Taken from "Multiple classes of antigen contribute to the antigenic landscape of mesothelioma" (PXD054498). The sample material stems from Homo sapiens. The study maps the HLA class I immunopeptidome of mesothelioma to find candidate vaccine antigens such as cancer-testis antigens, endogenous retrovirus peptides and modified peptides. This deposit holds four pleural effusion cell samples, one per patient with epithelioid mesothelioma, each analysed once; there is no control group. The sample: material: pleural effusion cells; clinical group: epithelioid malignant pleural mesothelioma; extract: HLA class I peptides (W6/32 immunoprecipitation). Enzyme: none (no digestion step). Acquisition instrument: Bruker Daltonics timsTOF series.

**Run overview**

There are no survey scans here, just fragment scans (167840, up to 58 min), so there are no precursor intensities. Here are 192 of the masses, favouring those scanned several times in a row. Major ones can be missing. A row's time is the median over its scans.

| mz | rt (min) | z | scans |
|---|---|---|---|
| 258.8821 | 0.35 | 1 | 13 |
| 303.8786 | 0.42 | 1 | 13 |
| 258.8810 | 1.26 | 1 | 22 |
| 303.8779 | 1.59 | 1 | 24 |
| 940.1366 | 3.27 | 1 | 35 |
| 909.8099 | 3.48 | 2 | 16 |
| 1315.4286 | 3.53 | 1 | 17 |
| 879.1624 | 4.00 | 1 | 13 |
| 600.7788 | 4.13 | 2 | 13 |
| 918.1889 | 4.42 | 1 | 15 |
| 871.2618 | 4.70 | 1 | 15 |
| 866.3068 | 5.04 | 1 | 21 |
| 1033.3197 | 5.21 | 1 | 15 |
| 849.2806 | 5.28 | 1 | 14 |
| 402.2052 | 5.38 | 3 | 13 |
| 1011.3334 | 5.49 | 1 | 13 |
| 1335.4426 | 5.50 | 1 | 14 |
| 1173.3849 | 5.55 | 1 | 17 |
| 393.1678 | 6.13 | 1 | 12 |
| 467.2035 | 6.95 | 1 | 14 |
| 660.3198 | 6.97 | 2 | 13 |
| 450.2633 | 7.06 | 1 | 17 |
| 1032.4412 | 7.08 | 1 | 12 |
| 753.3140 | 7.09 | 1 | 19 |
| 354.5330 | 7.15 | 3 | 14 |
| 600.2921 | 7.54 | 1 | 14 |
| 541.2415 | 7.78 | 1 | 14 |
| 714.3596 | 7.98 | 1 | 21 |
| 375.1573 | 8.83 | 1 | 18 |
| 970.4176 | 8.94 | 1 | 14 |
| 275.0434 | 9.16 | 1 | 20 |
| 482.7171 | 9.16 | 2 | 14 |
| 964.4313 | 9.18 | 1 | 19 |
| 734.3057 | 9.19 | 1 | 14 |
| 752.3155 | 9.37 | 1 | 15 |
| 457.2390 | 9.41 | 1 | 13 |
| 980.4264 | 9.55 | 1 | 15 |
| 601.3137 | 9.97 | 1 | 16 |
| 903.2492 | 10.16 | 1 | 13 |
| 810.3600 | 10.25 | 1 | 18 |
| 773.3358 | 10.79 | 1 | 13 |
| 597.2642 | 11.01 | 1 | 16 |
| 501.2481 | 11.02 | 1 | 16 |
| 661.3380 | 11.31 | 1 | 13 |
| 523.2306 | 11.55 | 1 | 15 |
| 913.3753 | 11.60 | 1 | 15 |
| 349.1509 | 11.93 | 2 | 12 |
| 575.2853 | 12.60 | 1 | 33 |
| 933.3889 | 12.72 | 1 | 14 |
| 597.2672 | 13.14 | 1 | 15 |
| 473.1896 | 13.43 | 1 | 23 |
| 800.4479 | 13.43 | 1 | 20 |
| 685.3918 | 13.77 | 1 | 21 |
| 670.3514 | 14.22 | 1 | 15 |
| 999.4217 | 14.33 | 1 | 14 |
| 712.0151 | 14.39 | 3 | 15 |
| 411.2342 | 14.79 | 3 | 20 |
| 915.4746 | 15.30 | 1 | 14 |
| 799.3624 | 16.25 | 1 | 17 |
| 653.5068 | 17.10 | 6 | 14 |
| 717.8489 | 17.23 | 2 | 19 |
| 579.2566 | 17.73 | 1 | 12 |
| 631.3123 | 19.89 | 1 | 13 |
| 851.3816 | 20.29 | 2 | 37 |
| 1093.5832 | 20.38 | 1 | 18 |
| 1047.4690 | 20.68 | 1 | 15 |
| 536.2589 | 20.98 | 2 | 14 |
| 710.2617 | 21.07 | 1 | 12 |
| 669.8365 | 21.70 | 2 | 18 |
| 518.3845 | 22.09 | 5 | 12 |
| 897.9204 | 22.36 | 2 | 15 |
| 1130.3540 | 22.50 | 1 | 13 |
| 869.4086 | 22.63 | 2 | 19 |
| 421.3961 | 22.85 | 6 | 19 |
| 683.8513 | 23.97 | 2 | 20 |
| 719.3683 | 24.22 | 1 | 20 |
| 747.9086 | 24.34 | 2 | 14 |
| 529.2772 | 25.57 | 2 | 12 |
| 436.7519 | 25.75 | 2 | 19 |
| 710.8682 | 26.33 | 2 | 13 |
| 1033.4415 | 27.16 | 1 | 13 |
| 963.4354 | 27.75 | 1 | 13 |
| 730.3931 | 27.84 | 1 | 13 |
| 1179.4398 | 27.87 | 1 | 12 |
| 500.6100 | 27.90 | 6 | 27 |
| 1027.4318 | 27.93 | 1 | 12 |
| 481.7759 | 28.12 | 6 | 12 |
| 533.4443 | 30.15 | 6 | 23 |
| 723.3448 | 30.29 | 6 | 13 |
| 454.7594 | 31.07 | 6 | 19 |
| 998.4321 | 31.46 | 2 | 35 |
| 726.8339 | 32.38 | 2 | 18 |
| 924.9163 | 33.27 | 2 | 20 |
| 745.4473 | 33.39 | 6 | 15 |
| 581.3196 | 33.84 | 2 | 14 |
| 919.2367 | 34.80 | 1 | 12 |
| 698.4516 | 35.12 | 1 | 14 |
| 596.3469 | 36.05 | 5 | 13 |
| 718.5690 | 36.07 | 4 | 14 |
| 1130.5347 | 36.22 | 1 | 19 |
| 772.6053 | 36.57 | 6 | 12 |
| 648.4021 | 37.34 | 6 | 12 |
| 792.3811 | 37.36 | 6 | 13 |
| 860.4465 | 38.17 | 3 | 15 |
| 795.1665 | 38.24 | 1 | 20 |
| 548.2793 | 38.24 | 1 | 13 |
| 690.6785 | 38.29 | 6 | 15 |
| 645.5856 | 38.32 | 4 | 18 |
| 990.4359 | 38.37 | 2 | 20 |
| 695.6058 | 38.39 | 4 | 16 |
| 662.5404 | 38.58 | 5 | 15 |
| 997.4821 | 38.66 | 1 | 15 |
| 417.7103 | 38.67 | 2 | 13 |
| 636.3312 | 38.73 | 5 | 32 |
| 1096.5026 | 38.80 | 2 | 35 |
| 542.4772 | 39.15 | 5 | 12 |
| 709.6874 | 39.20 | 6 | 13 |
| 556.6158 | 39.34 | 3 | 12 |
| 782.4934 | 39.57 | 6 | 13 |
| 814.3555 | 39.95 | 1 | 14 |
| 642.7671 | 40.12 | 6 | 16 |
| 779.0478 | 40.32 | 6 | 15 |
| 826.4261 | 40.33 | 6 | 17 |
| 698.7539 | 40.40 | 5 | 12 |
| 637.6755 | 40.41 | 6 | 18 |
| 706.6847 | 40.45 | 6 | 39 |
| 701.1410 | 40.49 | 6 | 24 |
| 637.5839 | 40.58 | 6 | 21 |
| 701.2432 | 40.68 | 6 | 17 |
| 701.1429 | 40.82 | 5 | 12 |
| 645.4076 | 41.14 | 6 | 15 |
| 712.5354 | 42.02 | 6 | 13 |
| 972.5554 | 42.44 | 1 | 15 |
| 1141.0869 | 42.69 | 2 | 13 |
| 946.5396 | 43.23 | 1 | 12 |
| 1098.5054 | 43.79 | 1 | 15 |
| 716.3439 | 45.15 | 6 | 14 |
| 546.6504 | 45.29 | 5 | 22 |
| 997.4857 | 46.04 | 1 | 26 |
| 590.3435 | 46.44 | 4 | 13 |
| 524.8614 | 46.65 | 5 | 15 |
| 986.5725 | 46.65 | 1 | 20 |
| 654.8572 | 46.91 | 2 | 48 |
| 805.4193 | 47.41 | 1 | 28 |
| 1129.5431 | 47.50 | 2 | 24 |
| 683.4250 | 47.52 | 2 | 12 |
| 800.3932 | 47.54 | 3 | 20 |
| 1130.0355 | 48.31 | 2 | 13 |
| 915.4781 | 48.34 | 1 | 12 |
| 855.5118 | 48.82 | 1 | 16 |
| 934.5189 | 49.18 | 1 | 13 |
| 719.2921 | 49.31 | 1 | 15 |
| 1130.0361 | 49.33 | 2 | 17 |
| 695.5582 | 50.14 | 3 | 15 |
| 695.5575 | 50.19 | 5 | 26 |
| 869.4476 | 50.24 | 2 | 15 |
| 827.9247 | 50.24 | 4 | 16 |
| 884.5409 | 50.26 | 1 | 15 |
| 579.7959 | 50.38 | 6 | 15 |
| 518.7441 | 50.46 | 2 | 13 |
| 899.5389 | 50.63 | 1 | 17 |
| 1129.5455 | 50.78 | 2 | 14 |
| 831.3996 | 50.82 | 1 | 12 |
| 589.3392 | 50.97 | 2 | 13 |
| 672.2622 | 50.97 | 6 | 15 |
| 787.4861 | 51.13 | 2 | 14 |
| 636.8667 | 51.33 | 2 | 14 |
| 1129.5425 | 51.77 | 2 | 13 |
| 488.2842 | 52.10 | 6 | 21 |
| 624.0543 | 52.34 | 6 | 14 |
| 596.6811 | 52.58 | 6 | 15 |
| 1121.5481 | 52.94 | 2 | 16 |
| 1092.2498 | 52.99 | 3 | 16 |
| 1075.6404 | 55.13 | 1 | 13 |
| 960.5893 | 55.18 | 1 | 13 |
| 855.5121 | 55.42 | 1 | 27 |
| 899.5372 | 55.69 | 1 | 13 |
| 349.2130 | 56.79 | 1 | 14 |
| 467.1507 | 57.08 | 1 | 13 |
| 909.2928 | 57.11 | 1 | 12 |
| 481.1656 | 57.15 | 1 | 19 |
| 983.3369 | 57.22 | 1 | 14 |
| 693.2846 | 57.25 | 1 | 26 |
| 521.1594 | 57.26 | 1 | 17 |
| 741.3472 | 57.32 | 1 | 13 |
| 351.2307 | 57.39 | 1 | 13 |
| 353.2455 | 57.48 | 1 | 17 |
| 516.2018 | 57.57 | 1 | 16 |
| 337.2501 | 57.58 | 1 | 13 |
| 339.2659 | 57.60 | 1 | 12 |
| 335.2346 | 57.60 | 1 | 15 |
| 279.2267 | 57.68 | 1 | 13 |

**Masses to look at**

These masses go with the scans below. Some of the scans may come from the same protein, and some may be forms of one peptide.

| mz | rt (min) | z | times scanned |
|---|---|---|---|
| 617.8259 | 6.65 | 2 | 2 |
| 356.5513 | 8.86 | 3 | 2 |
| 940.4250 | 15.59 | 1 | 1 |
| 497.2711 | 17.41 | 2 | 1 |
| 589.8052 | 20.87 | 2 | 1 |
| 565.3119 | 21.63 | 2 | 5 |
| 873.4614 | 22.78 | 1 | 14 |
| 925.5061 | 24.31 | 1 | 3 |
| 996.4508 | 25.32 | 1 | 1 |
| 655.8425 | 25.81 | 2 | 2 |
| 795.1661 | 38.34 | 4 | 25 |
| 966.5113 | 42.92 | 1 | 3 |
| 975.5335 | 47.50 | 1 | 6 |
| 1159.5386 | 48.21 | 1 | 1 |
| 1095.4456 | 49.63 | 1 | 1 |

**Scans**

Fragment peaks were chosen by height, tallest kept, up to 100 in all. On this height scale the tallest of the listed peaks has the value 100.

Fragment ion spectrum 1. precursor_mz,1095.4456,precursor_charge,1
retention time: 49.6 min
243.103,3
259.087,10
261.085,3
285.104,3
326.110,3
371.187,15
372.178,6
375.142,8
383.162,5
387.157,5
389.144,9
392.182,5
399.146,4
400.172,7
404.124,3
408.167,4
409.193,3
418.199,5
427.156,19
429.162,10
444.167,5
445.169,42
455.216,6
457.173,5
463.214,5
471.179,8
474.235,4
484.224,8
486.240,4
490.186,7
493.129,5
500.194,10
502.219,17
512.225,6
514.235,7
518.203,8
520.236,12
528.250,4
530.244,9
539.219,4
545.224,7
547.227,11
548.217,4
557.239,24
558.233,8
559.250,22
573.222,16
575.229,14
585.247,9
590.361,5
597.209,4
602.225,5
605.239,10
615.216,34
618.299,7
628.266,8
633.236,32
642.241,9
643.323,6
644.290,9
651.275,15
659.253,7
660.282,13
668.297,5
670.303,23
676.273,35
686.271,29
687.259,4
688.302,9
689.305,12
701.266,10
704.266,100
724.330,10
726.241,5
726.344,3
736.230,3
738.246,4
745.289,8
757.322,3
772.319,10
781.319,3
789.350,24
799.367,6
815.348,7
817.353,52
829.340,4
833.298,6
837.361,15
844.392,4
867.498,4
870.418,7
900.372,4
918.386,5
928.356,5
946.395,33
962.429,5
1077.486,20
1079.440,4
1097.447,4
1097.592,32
Proposed peptides:
1. EEWMGALEM (prob. 0.99)
From: T-cell activation Rho GTPase-activating protein (TAGAP, Q8N103)
Interpreted peaks: 259.087 = b2, 261.085 = y2-H2O, 371.187 = int GALE, 375.142 = int WMG, 392.182 = y3, 445.169 = b3, 463.214 = y4, 502.219 = y5-H2O, 520.236 = y5, 605.239 = a5, 615.216 = b5-H2O, 633.236 = b5, 651.275 = y6, 676.273 = a6, 686.271 = b6-H2O, 704.266 = b6, 789.350 = a7, 817.353 = b7, 837.361 = y7, 918.386 = a8, 928.356 = b8-H2O, 946.395 = b8

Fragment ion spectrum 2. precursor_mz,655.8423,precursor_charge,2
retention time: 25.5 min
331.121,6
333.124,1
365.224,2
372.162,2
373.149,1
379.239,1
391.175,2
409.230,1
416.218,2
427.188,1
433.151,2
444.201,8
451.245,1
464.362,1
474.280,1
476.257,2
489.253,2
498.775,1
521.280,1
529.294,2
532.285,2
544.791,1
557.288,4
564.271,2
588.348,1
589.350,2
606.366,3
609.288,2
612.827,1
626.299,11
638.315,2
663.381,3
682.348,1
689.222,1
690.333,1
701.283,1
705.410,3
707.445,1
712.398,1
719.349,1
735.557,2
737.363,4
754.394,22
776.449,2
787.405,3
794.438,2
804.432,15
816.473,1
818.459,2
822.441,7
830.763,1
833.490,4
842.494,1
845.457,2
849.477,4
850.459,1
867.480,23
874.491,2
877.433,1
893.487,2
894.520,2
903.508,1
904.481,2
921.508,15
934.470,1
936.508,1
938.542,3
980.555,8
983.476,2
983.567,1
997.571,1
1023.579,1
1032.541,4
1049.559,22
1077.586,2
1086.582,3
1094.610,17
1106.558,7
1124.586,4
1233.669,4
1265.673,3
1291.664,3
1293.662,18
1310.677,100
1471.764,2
Proposed peptides:
1. SENLIKHVQGW (prob. 0.99)
From: WW domain-containing adapter protein with coiled-coil (WAC, Q9BTA9)
Interpreted peaks: 331.121 = b3, 365.224 = int KHV, 372.162 = y3-H2O, 373.149 = y3-NH3, 379.239 = int IKH, 427.188 = b4-NH3, 444.201 = b4, 489.253 = y4, 529.294 = a5, 544.791 = b10-H2O²⁺, 557.288 = b5, 609.288 = y5-NH3, 626.299 = y5, 737.363 = y6-NH3, 754.394 = y6, 794.438 = a7, 804.432 = b7-H2O, 822.441 = b7, 850.459 = y7-NH3, 867.480 = y7, 903.508 = b8-H2O, 904.481 = b8-NH3, 921.508 = b8, 980.555 = y8, 1032.541 = b9-NH3, 1049.559 = b9, 1077.586 = y9-NH3, 1094.610 = y9, 1106.558 = b10, 1310.677 = precursor

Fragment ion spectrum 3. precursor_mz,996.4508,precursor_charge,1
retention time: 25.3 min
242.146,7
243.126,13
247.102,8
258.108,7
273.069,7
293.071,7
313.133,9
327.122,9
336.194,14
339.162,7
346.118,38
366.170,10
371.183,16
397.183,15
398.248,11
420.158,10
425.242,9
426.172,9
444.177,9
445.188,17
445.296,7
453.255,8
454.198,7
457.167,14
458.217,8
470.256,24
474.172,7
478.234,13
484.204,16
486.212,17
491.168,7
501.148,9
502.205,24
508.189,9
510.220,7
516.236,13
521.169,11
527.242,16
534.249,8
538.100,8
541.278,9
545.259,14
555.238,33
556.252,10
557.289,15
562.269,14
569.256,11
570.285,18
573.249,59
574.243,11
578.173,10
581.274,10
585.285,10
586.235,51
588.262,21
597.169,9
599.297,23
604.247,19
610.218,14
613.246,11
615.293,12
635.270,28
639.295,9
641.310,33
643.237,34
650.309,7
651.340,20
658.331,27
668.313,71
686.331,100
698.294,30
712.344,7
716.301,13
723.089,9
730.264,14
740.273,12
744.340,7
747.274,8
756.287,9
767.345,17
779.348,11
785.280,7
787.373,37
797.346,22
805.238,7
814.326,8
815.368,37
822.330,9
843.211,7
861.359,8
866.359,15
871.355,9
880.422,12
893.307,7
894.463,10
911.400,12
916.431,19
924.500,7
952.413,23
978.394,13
Proposed peptides:
1. SEEVGALEY (prob. 0.99)
From: Lysine-specific demethylase PHF2 (PHF2, O75151)
Interpreted peaks: 242.146 = int GAL, 346.118 = b3, 371.183 = int GALE, 445.188 = b4, 484.204 = b5-H2O, 502.205 = b5, 534.249 = y5-H2O, 545.259 = a6, 555.238 = b6-H2O, 573.249 = b6, 574.243 = b6 isotope, 651.340 = y6, 658.331 = a7, 668.313 = b7-H2O, 686.331 = b7, 787.373 = a8, 797.346 = b8-H2O, 815.368 = b8, 978.394 = precursor-H2O

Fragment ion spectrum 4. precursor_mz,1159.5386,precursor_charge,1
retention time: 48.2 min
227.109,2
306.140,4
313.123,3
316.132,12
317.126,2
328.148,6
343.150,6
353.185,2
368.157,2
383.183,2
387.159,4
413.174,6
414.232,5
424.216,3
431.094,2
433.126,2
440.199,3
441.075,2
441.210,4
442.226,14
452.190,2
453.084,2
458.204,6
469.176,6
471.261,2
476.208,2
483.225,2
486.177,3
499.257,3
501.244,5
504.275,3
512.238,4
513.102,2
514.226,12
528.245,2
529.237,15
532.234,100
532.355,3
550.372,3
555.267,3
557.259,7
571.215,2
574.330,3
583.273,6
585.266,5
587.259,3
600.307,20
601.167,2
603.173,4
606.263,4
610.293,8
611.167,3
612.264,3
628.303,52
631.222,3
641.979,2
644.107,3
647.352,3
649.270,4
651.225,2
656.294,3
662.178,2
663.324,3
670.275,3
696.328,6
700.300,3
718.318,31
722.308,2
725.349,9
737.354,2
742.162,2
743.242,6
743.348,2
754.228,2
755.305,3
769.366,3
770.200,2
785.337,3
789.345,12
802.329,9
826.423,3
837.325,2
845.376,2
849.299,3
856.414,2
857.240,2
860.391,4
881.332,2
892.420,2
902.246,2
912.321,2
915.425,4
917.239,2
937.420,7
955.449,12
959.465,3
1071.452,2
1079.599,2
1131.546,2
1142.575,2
Proposed peptides:
1. EAVAAWPETW (prob. 0.99)
From: Zinc finger protein 579 (ZNF579, Q8NAF0)
Interpreted peaks: 306.140 = y2, 328.148 = int PET, 413.174 = int WPE, 414.232 = a5, 424.216 = b5-H2O, 442.226 = b5, 514.226 = y4-H2O, 532.234 = y4, 600.307 = a6, 610.293 = b6-H2O, 628.303 = b6, 700.300 = y5-H2O, 718.318 = y5, 725.349 = b7, 789.345 = y6, 860.391 = y7, 937.420 = b9-H2O, 955.449 = b9, 959.465 = y8

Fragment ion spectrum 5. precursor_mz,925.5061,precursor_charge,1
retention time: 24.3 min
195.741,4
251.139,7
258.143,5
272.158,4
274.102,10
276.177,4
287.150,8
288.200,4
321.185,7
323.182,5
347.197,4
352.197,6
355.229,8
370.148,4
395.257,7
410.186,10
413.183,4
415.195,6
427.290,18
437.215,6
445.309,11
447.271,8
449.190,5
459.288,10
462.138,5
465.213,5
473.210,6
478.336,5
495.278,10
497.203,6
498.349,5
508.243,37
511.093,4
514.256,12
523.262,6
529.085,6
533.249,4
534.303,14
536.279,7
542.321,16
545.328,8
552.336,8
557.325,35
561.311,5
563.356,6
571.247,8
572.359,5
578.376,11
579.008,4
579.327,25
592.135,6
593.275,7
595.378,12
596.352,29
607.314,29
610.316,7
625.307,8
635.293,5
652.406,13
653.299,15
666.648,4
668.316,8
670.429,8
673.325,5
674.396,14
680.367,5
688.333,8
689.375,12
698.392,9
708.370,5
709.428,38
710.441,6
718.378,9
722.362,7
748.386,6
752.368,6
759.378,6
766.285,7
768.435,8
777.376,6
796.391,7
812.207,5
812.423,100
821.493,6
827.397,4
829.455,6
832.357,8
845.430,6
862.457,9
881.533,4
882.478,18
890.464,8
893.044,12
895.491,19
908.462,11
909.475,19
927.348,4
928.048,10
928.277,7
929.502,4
Proposed peptides:
1. SEGGPPLRI (prob. 0.90)
From: Msx2-interacting protein (SPEN, Q96T58)
Interpreted peaks: 274.102 = b3, 288.200 = y2, 595.378 = y5, 652.406 = y6, 709.428 = y7, 710.441 = y7 isotope, 777.376 = b8-NH3, 908.462 = precursor-NH3

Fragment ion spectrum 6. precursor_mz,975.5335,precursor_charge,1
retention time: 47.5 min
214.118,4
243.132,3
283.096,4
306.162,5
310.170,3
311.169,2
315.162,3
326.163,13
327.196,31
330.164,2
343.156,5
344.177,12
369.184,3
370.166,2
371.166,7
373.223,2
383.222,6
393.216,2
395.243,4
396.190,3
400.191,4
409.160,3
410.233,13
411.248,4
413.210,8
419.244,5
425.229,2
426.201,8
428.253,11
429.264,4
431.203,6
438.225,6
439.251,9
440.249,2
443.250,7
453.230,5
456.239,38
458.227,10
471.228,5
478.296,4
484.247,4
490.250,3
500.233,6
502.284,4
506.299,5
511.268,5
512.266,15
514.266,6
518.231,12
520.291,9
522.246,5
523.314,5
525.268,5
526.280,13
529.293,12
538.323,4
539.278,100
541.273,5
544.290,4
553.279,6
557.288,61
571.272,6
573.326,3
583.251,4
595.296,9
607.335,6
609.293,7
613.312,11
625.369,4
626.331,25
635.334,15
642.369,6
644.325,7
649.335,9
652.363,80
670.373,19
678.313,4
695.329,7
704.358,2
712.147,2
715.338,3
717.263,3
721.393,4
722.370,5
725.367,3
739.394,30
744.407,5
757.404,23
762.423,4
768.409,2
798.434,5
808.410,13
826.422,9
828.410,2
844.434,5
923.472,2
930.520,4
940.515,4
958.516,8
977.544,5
Proposed peptides:
1. NVIETISSL (prob. 0.99)
From: Stalled ribosome sensor GCN1 (GCN1, Q92616)
Interpreted peaks: 214.118 = b2, 243.132 = int IE, 306.162 = y3, 326.163 = int IET-H2O, 327.196 = b3, 344.177 = int IET, 419.244 = y4, 428.253 = a4, 429.264 = a4 isotope, 431.203 = int ETIS, 438.225 = b4-H2O, 443.250 = int VIET, 456.239 = b4, 502.284 = y5-H2O, 520.291 = y5, 529.293 = a5, 539.278 = b5-H2O, 557.288 = b5, 642.369 = a6, 649.335 = y6, 652.363 = b6-H2O, 670.373 = b6, 739.394 = b7-H2O, 744.407 = y7-H2O, 757.404 = b7, 762.423 = y7, 826.422 = b8-H2O, 844.434 = b8, 958.516 = precursor-NH3

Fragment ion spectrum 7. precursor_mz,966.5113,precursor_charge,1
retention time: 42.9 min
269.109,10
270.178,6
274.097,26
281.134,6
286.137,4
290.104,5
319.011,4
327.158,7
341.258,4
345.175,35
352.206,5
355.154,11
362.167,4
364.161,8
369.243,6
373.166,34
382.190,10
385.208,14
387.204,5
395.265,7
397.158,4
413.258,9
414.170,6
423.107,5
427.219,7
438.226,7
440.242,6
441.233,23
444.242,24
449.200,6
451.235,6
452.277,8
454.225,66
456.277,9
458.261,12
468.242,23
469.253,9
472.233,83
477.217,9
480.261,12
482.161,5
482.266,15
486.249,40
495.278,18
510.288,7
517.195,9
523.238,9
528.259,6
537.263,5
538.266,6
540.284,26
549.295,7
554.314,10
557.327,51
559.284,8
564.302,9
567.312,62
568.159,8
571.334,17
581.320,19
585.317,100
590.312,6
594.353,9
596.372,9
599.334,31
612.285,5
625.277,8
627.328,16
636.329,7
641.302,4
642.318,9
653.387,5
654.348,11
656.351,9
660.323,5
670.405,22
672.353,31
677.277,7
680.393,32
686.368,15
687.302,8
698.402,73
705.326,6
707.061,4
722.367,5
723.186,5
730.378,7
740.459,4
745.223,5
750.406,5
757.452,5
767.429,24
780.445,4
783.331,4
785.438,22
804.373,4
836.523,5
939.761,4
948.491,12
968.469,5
Proposed peptides:
1. SEGVVLLSY (prob. 0.99)
From: Msx2-interacting protein (SPEN, Q96T58)
Interpreted peaks: 269.109 = y2, 274.097 = b3, 286.137 = int EGV, 345.175 = a4, 355.154 = b4-H2O, 369.243 = int GVVL, 373.166 = b4, 382.190 = y3, 385.208 = int EGVV, 444.242 = a5, 454.225 = b5-H2O, 472.233 = b5, 495.278 = y4, 557.327 = a6, 567.312 = b6-H2O, 585.317 = b6, 594.353 = y5, 670.405 = a7, 680.393 = b7-H2O, 698.402 = b7, 750.406 = y7, 767.429 = b8-H2O, 785.438 = b8, 948.491 = precursor-H2O

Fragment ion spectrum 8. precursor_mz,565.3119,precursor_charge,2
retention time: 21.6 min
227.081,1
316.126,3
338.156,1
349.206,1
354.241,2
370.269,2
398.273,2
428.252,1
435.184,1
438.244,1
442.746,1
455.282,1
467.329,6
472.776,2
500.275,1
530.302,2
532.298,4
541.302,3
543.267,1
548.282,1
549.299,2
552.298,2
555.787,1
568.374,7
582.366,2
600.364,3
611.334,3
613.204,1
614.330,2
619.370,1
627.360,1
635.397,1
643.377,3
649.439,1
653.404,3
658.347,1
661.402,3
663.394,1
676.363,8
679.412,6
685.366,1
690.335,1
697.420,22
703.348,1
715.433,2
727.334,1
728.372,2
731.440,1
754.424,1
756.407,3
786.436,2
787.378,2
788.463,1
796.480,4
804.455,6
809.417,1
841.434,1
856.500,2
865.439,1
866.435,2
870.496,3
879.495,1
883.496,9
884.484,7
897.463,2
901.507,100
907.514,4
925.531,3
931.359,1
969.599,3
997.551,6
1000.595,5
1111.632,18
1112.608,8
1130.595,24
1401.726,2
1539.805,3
Proposed peptides:
1. EVPKKLTEW (prob. 0.99)
From: Stalled ribosome sensor GCN1 (GCN1, Q92616)
Interpreted peaks: 316.126 = y2-H2O, 435.184 = y3, 442.746 = y7-NH3²⁺, 467.329 = int PKKL, 568.374 = int PKKLT, 582.366 = b5, 658.347 = y5-H2O, 676.363 = y5, 697.420 = int PKKLTE, 786.436 = y6-H2O, 796.480 = b7, 804.455 = y6, 883.496 = y7-H2O, 884.484 = y7-NH3, 901.507 = y7, 907.514 = b8-H2O, 925.531 = b8, 1000.595 = y8

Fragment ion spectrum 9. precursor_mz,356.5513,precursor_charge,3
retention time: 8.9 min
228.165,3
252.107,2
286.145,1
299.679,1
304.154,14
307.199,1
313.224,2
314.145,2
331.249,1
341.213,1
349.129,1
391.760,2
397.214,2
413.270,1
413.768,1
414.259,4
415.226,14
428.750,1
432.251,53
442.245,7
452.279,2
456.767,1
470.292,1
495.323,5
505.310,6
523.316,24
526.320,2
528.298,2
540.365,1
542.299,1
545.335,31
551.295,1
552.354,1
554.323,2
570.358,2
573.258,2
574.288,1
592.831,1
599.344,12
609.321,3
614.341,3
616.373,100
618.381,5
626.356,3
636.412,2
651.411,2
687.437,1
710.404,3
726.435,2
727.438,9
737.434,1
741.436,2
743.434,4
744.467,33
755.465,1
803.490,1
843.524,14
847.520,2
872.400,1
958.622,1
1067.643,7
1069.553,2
Proposed peptides: unknown

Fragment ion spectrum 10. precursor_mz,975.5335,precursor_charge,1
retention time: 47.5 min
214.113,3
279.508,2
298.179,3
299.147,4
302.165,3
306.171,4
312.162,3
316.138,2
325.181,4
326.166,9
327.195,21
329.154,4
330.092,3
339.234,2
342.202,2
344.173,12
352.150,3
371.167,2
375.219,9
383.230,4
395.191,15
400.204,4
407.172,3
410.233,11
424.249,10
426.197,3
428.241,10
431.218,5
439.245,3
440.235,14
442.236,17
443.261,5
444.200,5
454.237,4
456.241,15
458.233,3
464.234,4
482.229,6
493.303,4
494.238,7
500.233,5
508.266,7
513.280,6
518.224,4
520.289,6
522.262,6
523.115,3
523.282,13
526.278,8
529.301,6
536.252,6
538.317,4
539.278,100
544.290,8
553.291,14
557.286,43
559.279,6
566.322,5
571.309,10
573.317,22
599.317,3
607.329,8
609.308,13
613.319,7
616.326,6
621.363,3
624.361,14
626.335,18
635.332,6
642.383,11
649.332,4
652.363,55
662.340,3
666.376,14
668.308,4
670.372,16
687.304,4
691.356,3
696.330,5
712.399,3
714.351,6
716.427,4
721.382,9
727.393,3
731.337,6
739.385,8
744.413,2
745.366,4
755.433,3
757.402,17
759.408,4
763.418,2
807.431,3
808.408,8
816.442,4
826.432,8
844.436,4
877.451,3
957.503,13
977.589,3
The same precursor as scan 6 and at about the same time. Recurring here: scan 6's b4, b5, b6, b7, b8, y3, y5 and y6.
Proposed peptides:
1. NVIETISSL (prob. 0.99)
From: Stalled ribosome sensor GCN1 (GCN1, Q92616)
Interpreted peaks: 214.113 = b2, 302.165 = int TIS, 306.171 = y3, 326.166 = int IET-H2O, 327.195 = b3, 342.202 = int VIE, 344.173 = int IET, 428.241 = a4, 456.241 = b4, 520.289 = y5, 539.278 = b5-H2O, 557.286 = b5, 642.383 = a6, 649.332 = y6, 652.363 = b6-H2O, 670.372 = b6, 739.385 = b7-H2O, 744.413 = y7-H2O, 757.402 = b7, 816.442 = a8, 826.432 = b8-H2O, 844.436 = b8, 957.503 = precursor-H2O

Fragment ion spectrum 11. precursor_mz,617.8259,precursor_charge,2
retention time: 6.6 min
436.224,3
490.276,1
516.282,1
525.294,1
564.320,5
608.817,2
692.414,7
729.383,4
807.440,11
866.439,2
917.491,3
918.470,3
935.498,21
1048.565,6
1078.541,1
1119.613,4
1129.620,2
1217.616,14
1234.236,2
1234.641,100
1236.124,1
Proposed peptides:
1. DAIQDKKNFR (prob. 0.99)
From: Stalled ribosome sensor GCN1 (GCN1, Q92616)
Interpreted peaks: 436.224 = y3, 516.282 = y8-NH3²⁺, 564.320 = y4, 608.817 = precursor-H2O²⁺, 692.414 = y5, 807.440 = y6, 917.491 = y7-H2O, 918.470 = y7-NH3, 935.498 = y7, 1119.613 = y9, 1234.641 = precursor

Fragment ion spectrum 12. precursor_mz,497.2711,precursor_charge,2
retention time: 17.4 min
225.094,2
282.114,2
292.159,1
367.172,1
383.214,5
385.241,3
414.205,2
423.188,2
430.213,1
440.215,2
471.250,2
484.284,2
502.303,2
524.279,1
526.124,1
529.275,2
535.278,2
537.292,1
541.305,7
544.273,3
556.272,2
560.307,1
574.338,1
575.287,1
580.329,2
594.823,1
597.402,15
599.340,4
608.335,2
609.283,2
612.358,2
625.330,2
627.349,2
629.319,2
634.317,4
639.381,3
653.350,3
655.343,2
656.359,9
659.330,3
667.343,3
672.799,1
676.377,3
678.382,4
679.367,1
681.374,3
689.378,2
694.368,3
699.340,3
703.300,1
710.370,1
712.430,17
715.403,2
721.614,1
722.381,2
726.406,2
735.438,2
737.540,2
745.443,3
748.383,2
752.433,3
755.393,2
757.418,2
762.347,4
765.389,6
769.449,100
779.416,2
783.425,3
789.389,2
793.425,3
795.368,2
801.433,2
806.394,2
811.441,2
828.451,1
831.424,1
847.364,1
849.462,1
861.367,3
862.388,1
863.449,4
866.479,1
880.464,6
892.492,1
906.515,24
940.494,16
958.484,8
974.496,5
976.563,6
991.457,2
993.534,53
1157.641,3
Proposed peptides:
1. SHGDVIRPL (prob. 0.99)
From: General transcription factor II-I repeat domain-containing protein 1 (GTF2IRD1, Q9UHL9)
Interpreted peaks: 225.094 = b2, 282.114 = b3, 383.214 = b7²⁺, 385.241 = y3, 484.284 = int DVIR, 597.402 = y5, 609.283 = b6, 712.430 = y6, 748.383 = b7-NH3, 752.433 = y7-NH3, 765.389 = b7, 769.449 = y7, 906.515 = y8, 993.534 = precursor

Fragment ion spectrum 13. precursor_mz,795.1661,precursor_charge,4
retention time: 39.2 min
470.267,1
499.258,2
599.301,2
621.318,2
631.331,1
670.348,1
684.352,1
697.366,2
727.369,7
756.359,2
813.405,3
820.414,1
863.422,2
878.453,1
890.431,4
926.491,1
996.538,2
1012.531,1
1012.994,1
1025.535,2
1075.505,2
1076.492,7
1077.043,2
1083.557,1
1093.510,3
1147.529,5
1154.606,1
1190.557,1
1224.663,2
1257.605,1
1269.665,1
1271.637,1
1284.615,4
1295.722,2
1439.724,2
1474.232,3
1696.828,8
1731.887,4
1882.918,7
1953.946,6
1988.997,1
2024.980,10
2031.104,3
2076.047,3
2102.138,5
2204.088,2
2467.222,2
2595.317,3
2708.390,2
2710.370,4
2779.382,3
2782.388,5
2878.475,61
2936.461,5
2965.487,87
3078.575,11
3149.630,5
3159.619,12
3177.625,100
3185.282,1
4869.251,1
Proposed peptides: not identified

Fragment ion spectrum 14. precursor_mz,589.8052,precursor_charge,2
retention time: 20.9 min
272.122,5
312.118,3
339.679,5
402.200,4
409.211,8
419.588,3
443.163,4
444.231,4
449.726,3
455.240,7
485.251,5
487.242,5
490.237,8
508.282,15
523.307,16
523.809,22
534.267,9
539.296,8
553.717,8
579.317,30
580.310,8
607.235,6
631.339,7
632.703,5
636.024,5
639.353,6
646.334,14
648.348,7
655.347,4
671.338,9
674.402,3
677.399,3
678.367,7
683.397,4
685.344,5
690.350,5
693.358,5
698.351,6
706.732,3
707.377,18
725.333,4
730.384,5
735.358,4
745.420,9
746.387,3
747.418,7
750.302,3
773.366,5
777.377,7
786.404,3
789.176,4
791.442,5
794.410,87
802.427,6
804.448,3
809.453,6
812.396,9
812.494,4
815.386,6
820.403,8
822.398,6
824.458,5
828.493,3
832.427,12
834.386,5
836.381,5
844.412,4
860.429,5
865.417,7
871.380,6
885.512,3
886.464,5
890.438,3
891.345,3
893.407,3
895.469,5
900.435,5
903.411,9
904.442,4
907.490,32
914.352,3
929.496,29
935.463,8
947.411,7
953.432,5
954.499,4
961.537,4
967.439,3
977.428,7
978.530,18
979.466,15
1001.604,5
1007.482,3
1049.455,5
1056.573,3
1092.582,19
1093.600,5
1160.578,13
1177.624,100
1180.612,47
Proposed peptides:
1. AEALSQAVARY (prob. 0.99)
From: Stalled ribosome sensor GCN1 (GCN1, Q92616)
Interpreted peaks: 272.122 = b3, 409.211 = y3, 508.282 = y4, 579.317 = y5, 671.338 = b7, 690.350 = y6-NH3, 707.377 = y6, 777.377 = y7-NH3, 794.410 = y7, 907.490 = y8, 978.530 = y9

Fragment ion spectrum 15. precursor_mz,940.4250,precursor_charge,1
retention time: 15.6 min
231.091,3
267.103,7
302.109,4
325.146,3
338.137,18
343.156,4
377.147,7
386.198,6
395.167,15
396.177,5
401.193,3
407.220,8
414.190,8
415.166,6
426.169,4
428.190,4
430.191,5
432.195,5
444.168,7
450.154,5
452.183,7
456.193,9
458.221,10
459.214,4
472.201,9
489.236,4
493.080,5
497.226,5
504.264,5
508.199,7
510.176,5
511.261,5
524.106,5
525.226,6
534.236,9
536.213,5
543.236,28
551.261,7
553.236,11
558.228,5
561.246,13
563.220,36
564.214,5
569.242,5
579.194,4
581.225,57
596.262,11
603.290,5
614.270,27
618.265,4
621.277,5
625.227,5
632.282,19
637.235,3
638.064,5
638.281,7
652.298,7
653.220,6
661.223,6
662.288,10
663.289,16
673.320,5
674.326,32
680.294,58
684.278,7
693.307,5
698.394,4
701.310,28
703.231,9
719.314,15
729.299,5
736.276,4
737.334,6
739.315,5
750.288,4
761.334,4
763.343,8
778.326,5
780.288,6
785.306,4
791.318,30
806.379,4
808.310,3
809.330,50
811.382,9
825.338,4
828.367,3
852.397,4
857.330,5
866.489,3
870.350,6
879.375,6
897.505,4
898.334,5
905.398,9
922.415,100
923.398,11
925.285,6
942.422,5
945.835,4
Proposed peptides:
1. EHAGGEVEL (prob. 0.99)
From: Zinc finger protein 579 (ZNF579, Q8NAF0)
Interpreted peaks: 267.103 = b2, 338.137 = b3, 343.156 = int GGEV, 377.147 = b4-H2O, 395.167 = b4, 396.177 = b4 isotope, 452.183 = b5, 553.236 = a6, 563.220 = b6-H2O, 564.214 = b6-H2O isotope, 581.225 = b6, 603.290 = y6, 652.298 = a7, 662.288 = b7-H2O, 674.326 = y7, 680.294 = b7, 791.318 = b8-H2O, 809.330 = b8, 811.382 = y8, 922.415 = precursor-H2O, 923.398 = precursor-NH3

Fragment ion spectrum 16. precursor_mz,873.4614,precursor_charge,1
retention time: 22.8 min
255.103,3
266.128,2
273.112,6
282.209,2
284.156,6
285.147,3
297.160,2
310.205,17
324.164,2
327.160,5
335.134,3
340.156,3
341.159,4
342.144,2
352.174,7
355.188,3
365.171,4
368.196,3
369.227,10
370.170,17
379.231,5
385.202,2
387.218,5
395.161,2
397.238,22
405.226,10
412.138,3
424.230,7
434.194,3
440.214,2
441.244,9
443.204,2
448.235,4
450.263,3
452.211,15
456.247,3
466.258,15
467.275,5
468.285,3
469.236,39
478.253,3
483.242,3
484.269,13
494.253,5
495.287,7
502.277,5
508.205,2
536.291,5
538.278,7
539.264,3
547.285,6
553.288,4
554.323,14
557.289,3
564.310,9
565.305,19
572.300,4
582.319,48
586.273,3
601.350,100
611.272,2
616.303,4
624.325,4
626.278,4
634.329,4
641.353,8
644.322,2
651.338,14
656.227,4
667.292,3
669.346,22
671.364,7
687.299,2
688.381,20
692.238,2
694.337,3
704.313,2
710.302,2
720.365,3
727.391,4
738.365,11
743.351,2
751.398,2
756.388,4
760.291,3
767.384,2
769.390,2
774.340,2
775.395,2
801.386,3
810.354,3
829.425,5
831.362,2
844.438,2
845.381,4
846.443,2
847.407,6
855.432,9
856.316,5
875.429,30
Proposed peptides:
1. NASPVISSV (prob. 0.99)
From: Msx2-interacting protein (SPEN, Q96T58)
Interpreted peaks: 273.112 = b3, 284.156 = int SPV, 310.205 = int PVI, 355.188 = int ASPV, 370.170 = b4, 387.218 = y4-H2O, 397.238 = int SPVI, 405.226 = y4, 441.244 = a5, 452.211 = b5-NH3, 469.236 = b5, 484.269 = int PVISS, 554.323 = a6, 564.310 = b6-H2O, 565.305 = b6-NH3, 582.319 = b6, 601.350 = y6, 641.353 = a7, 651.338 = b7-H2O, 669.346 = b7, 688.381 = y7, 738.365 = b8-H2O, 756.388 = b8, 855.432 = precursor-H2O

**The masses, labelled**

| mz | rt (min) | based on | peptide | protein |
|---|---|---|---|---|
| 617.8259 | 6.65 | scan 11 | DAIQDKKNFR | GCN1 |
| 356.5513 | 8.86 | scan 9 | unlabelled | - |
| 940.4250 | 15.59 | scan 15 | EHAGGEVEL | ZNF579 |
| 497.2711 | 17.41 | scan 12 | SHGDVIRPL | GTF2IRD1 |
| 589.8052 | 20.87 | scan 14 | AEALSQAVARY | GCN1 |
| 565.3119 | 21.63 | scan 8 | EVPKKLTEW | GCN1 |
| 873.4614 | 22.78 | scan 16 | NASPVISSV | SPEN |
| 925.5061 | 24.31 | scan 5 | SEGGPPLRI | SPEN |
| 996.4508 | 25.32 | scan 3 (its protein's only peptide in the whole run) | SEEVGALEY | PHF2 (rests on one peptide) |
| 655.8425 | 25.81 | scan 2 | SENLIKHVQGW | WAC |
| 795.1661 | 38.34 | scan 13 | unlabelled | - |
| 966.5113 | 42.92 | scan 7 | SEGVVLLSY | SPEN |
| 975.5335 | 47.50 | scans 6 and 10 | NVIETISSL | GCN1 |
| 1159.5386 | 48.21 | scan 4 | EAVAAWPETW | ZNF579 |
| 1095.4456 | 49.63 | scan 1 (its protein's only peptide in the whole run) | EEWMGALEM | TAGAP (rests on one peptide) |

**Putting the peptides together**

- Scans 4 and 15: 2 peptides of Zinc finger protein 579 (ZNF579, Q8NAF0). These scans cover residues 122-130 and 165-174 of its 562 residues.
- Scans 5, 7 and 16: 3 peptides of Msx2-interacting protein (SPEN, Q96T58). These scans cover residues 2811-2819, 2894-2902 and 3541-3549 of its 3664 residues.
- Scans 6, 8, 10, 11 and 14: 4 peptides of Stalled ribosome sensor GCN1 (GCN1, Q92616). These scans cover residues 276-284, 420-428, 1180-1190 and 1424-1433 of its 2671 residues.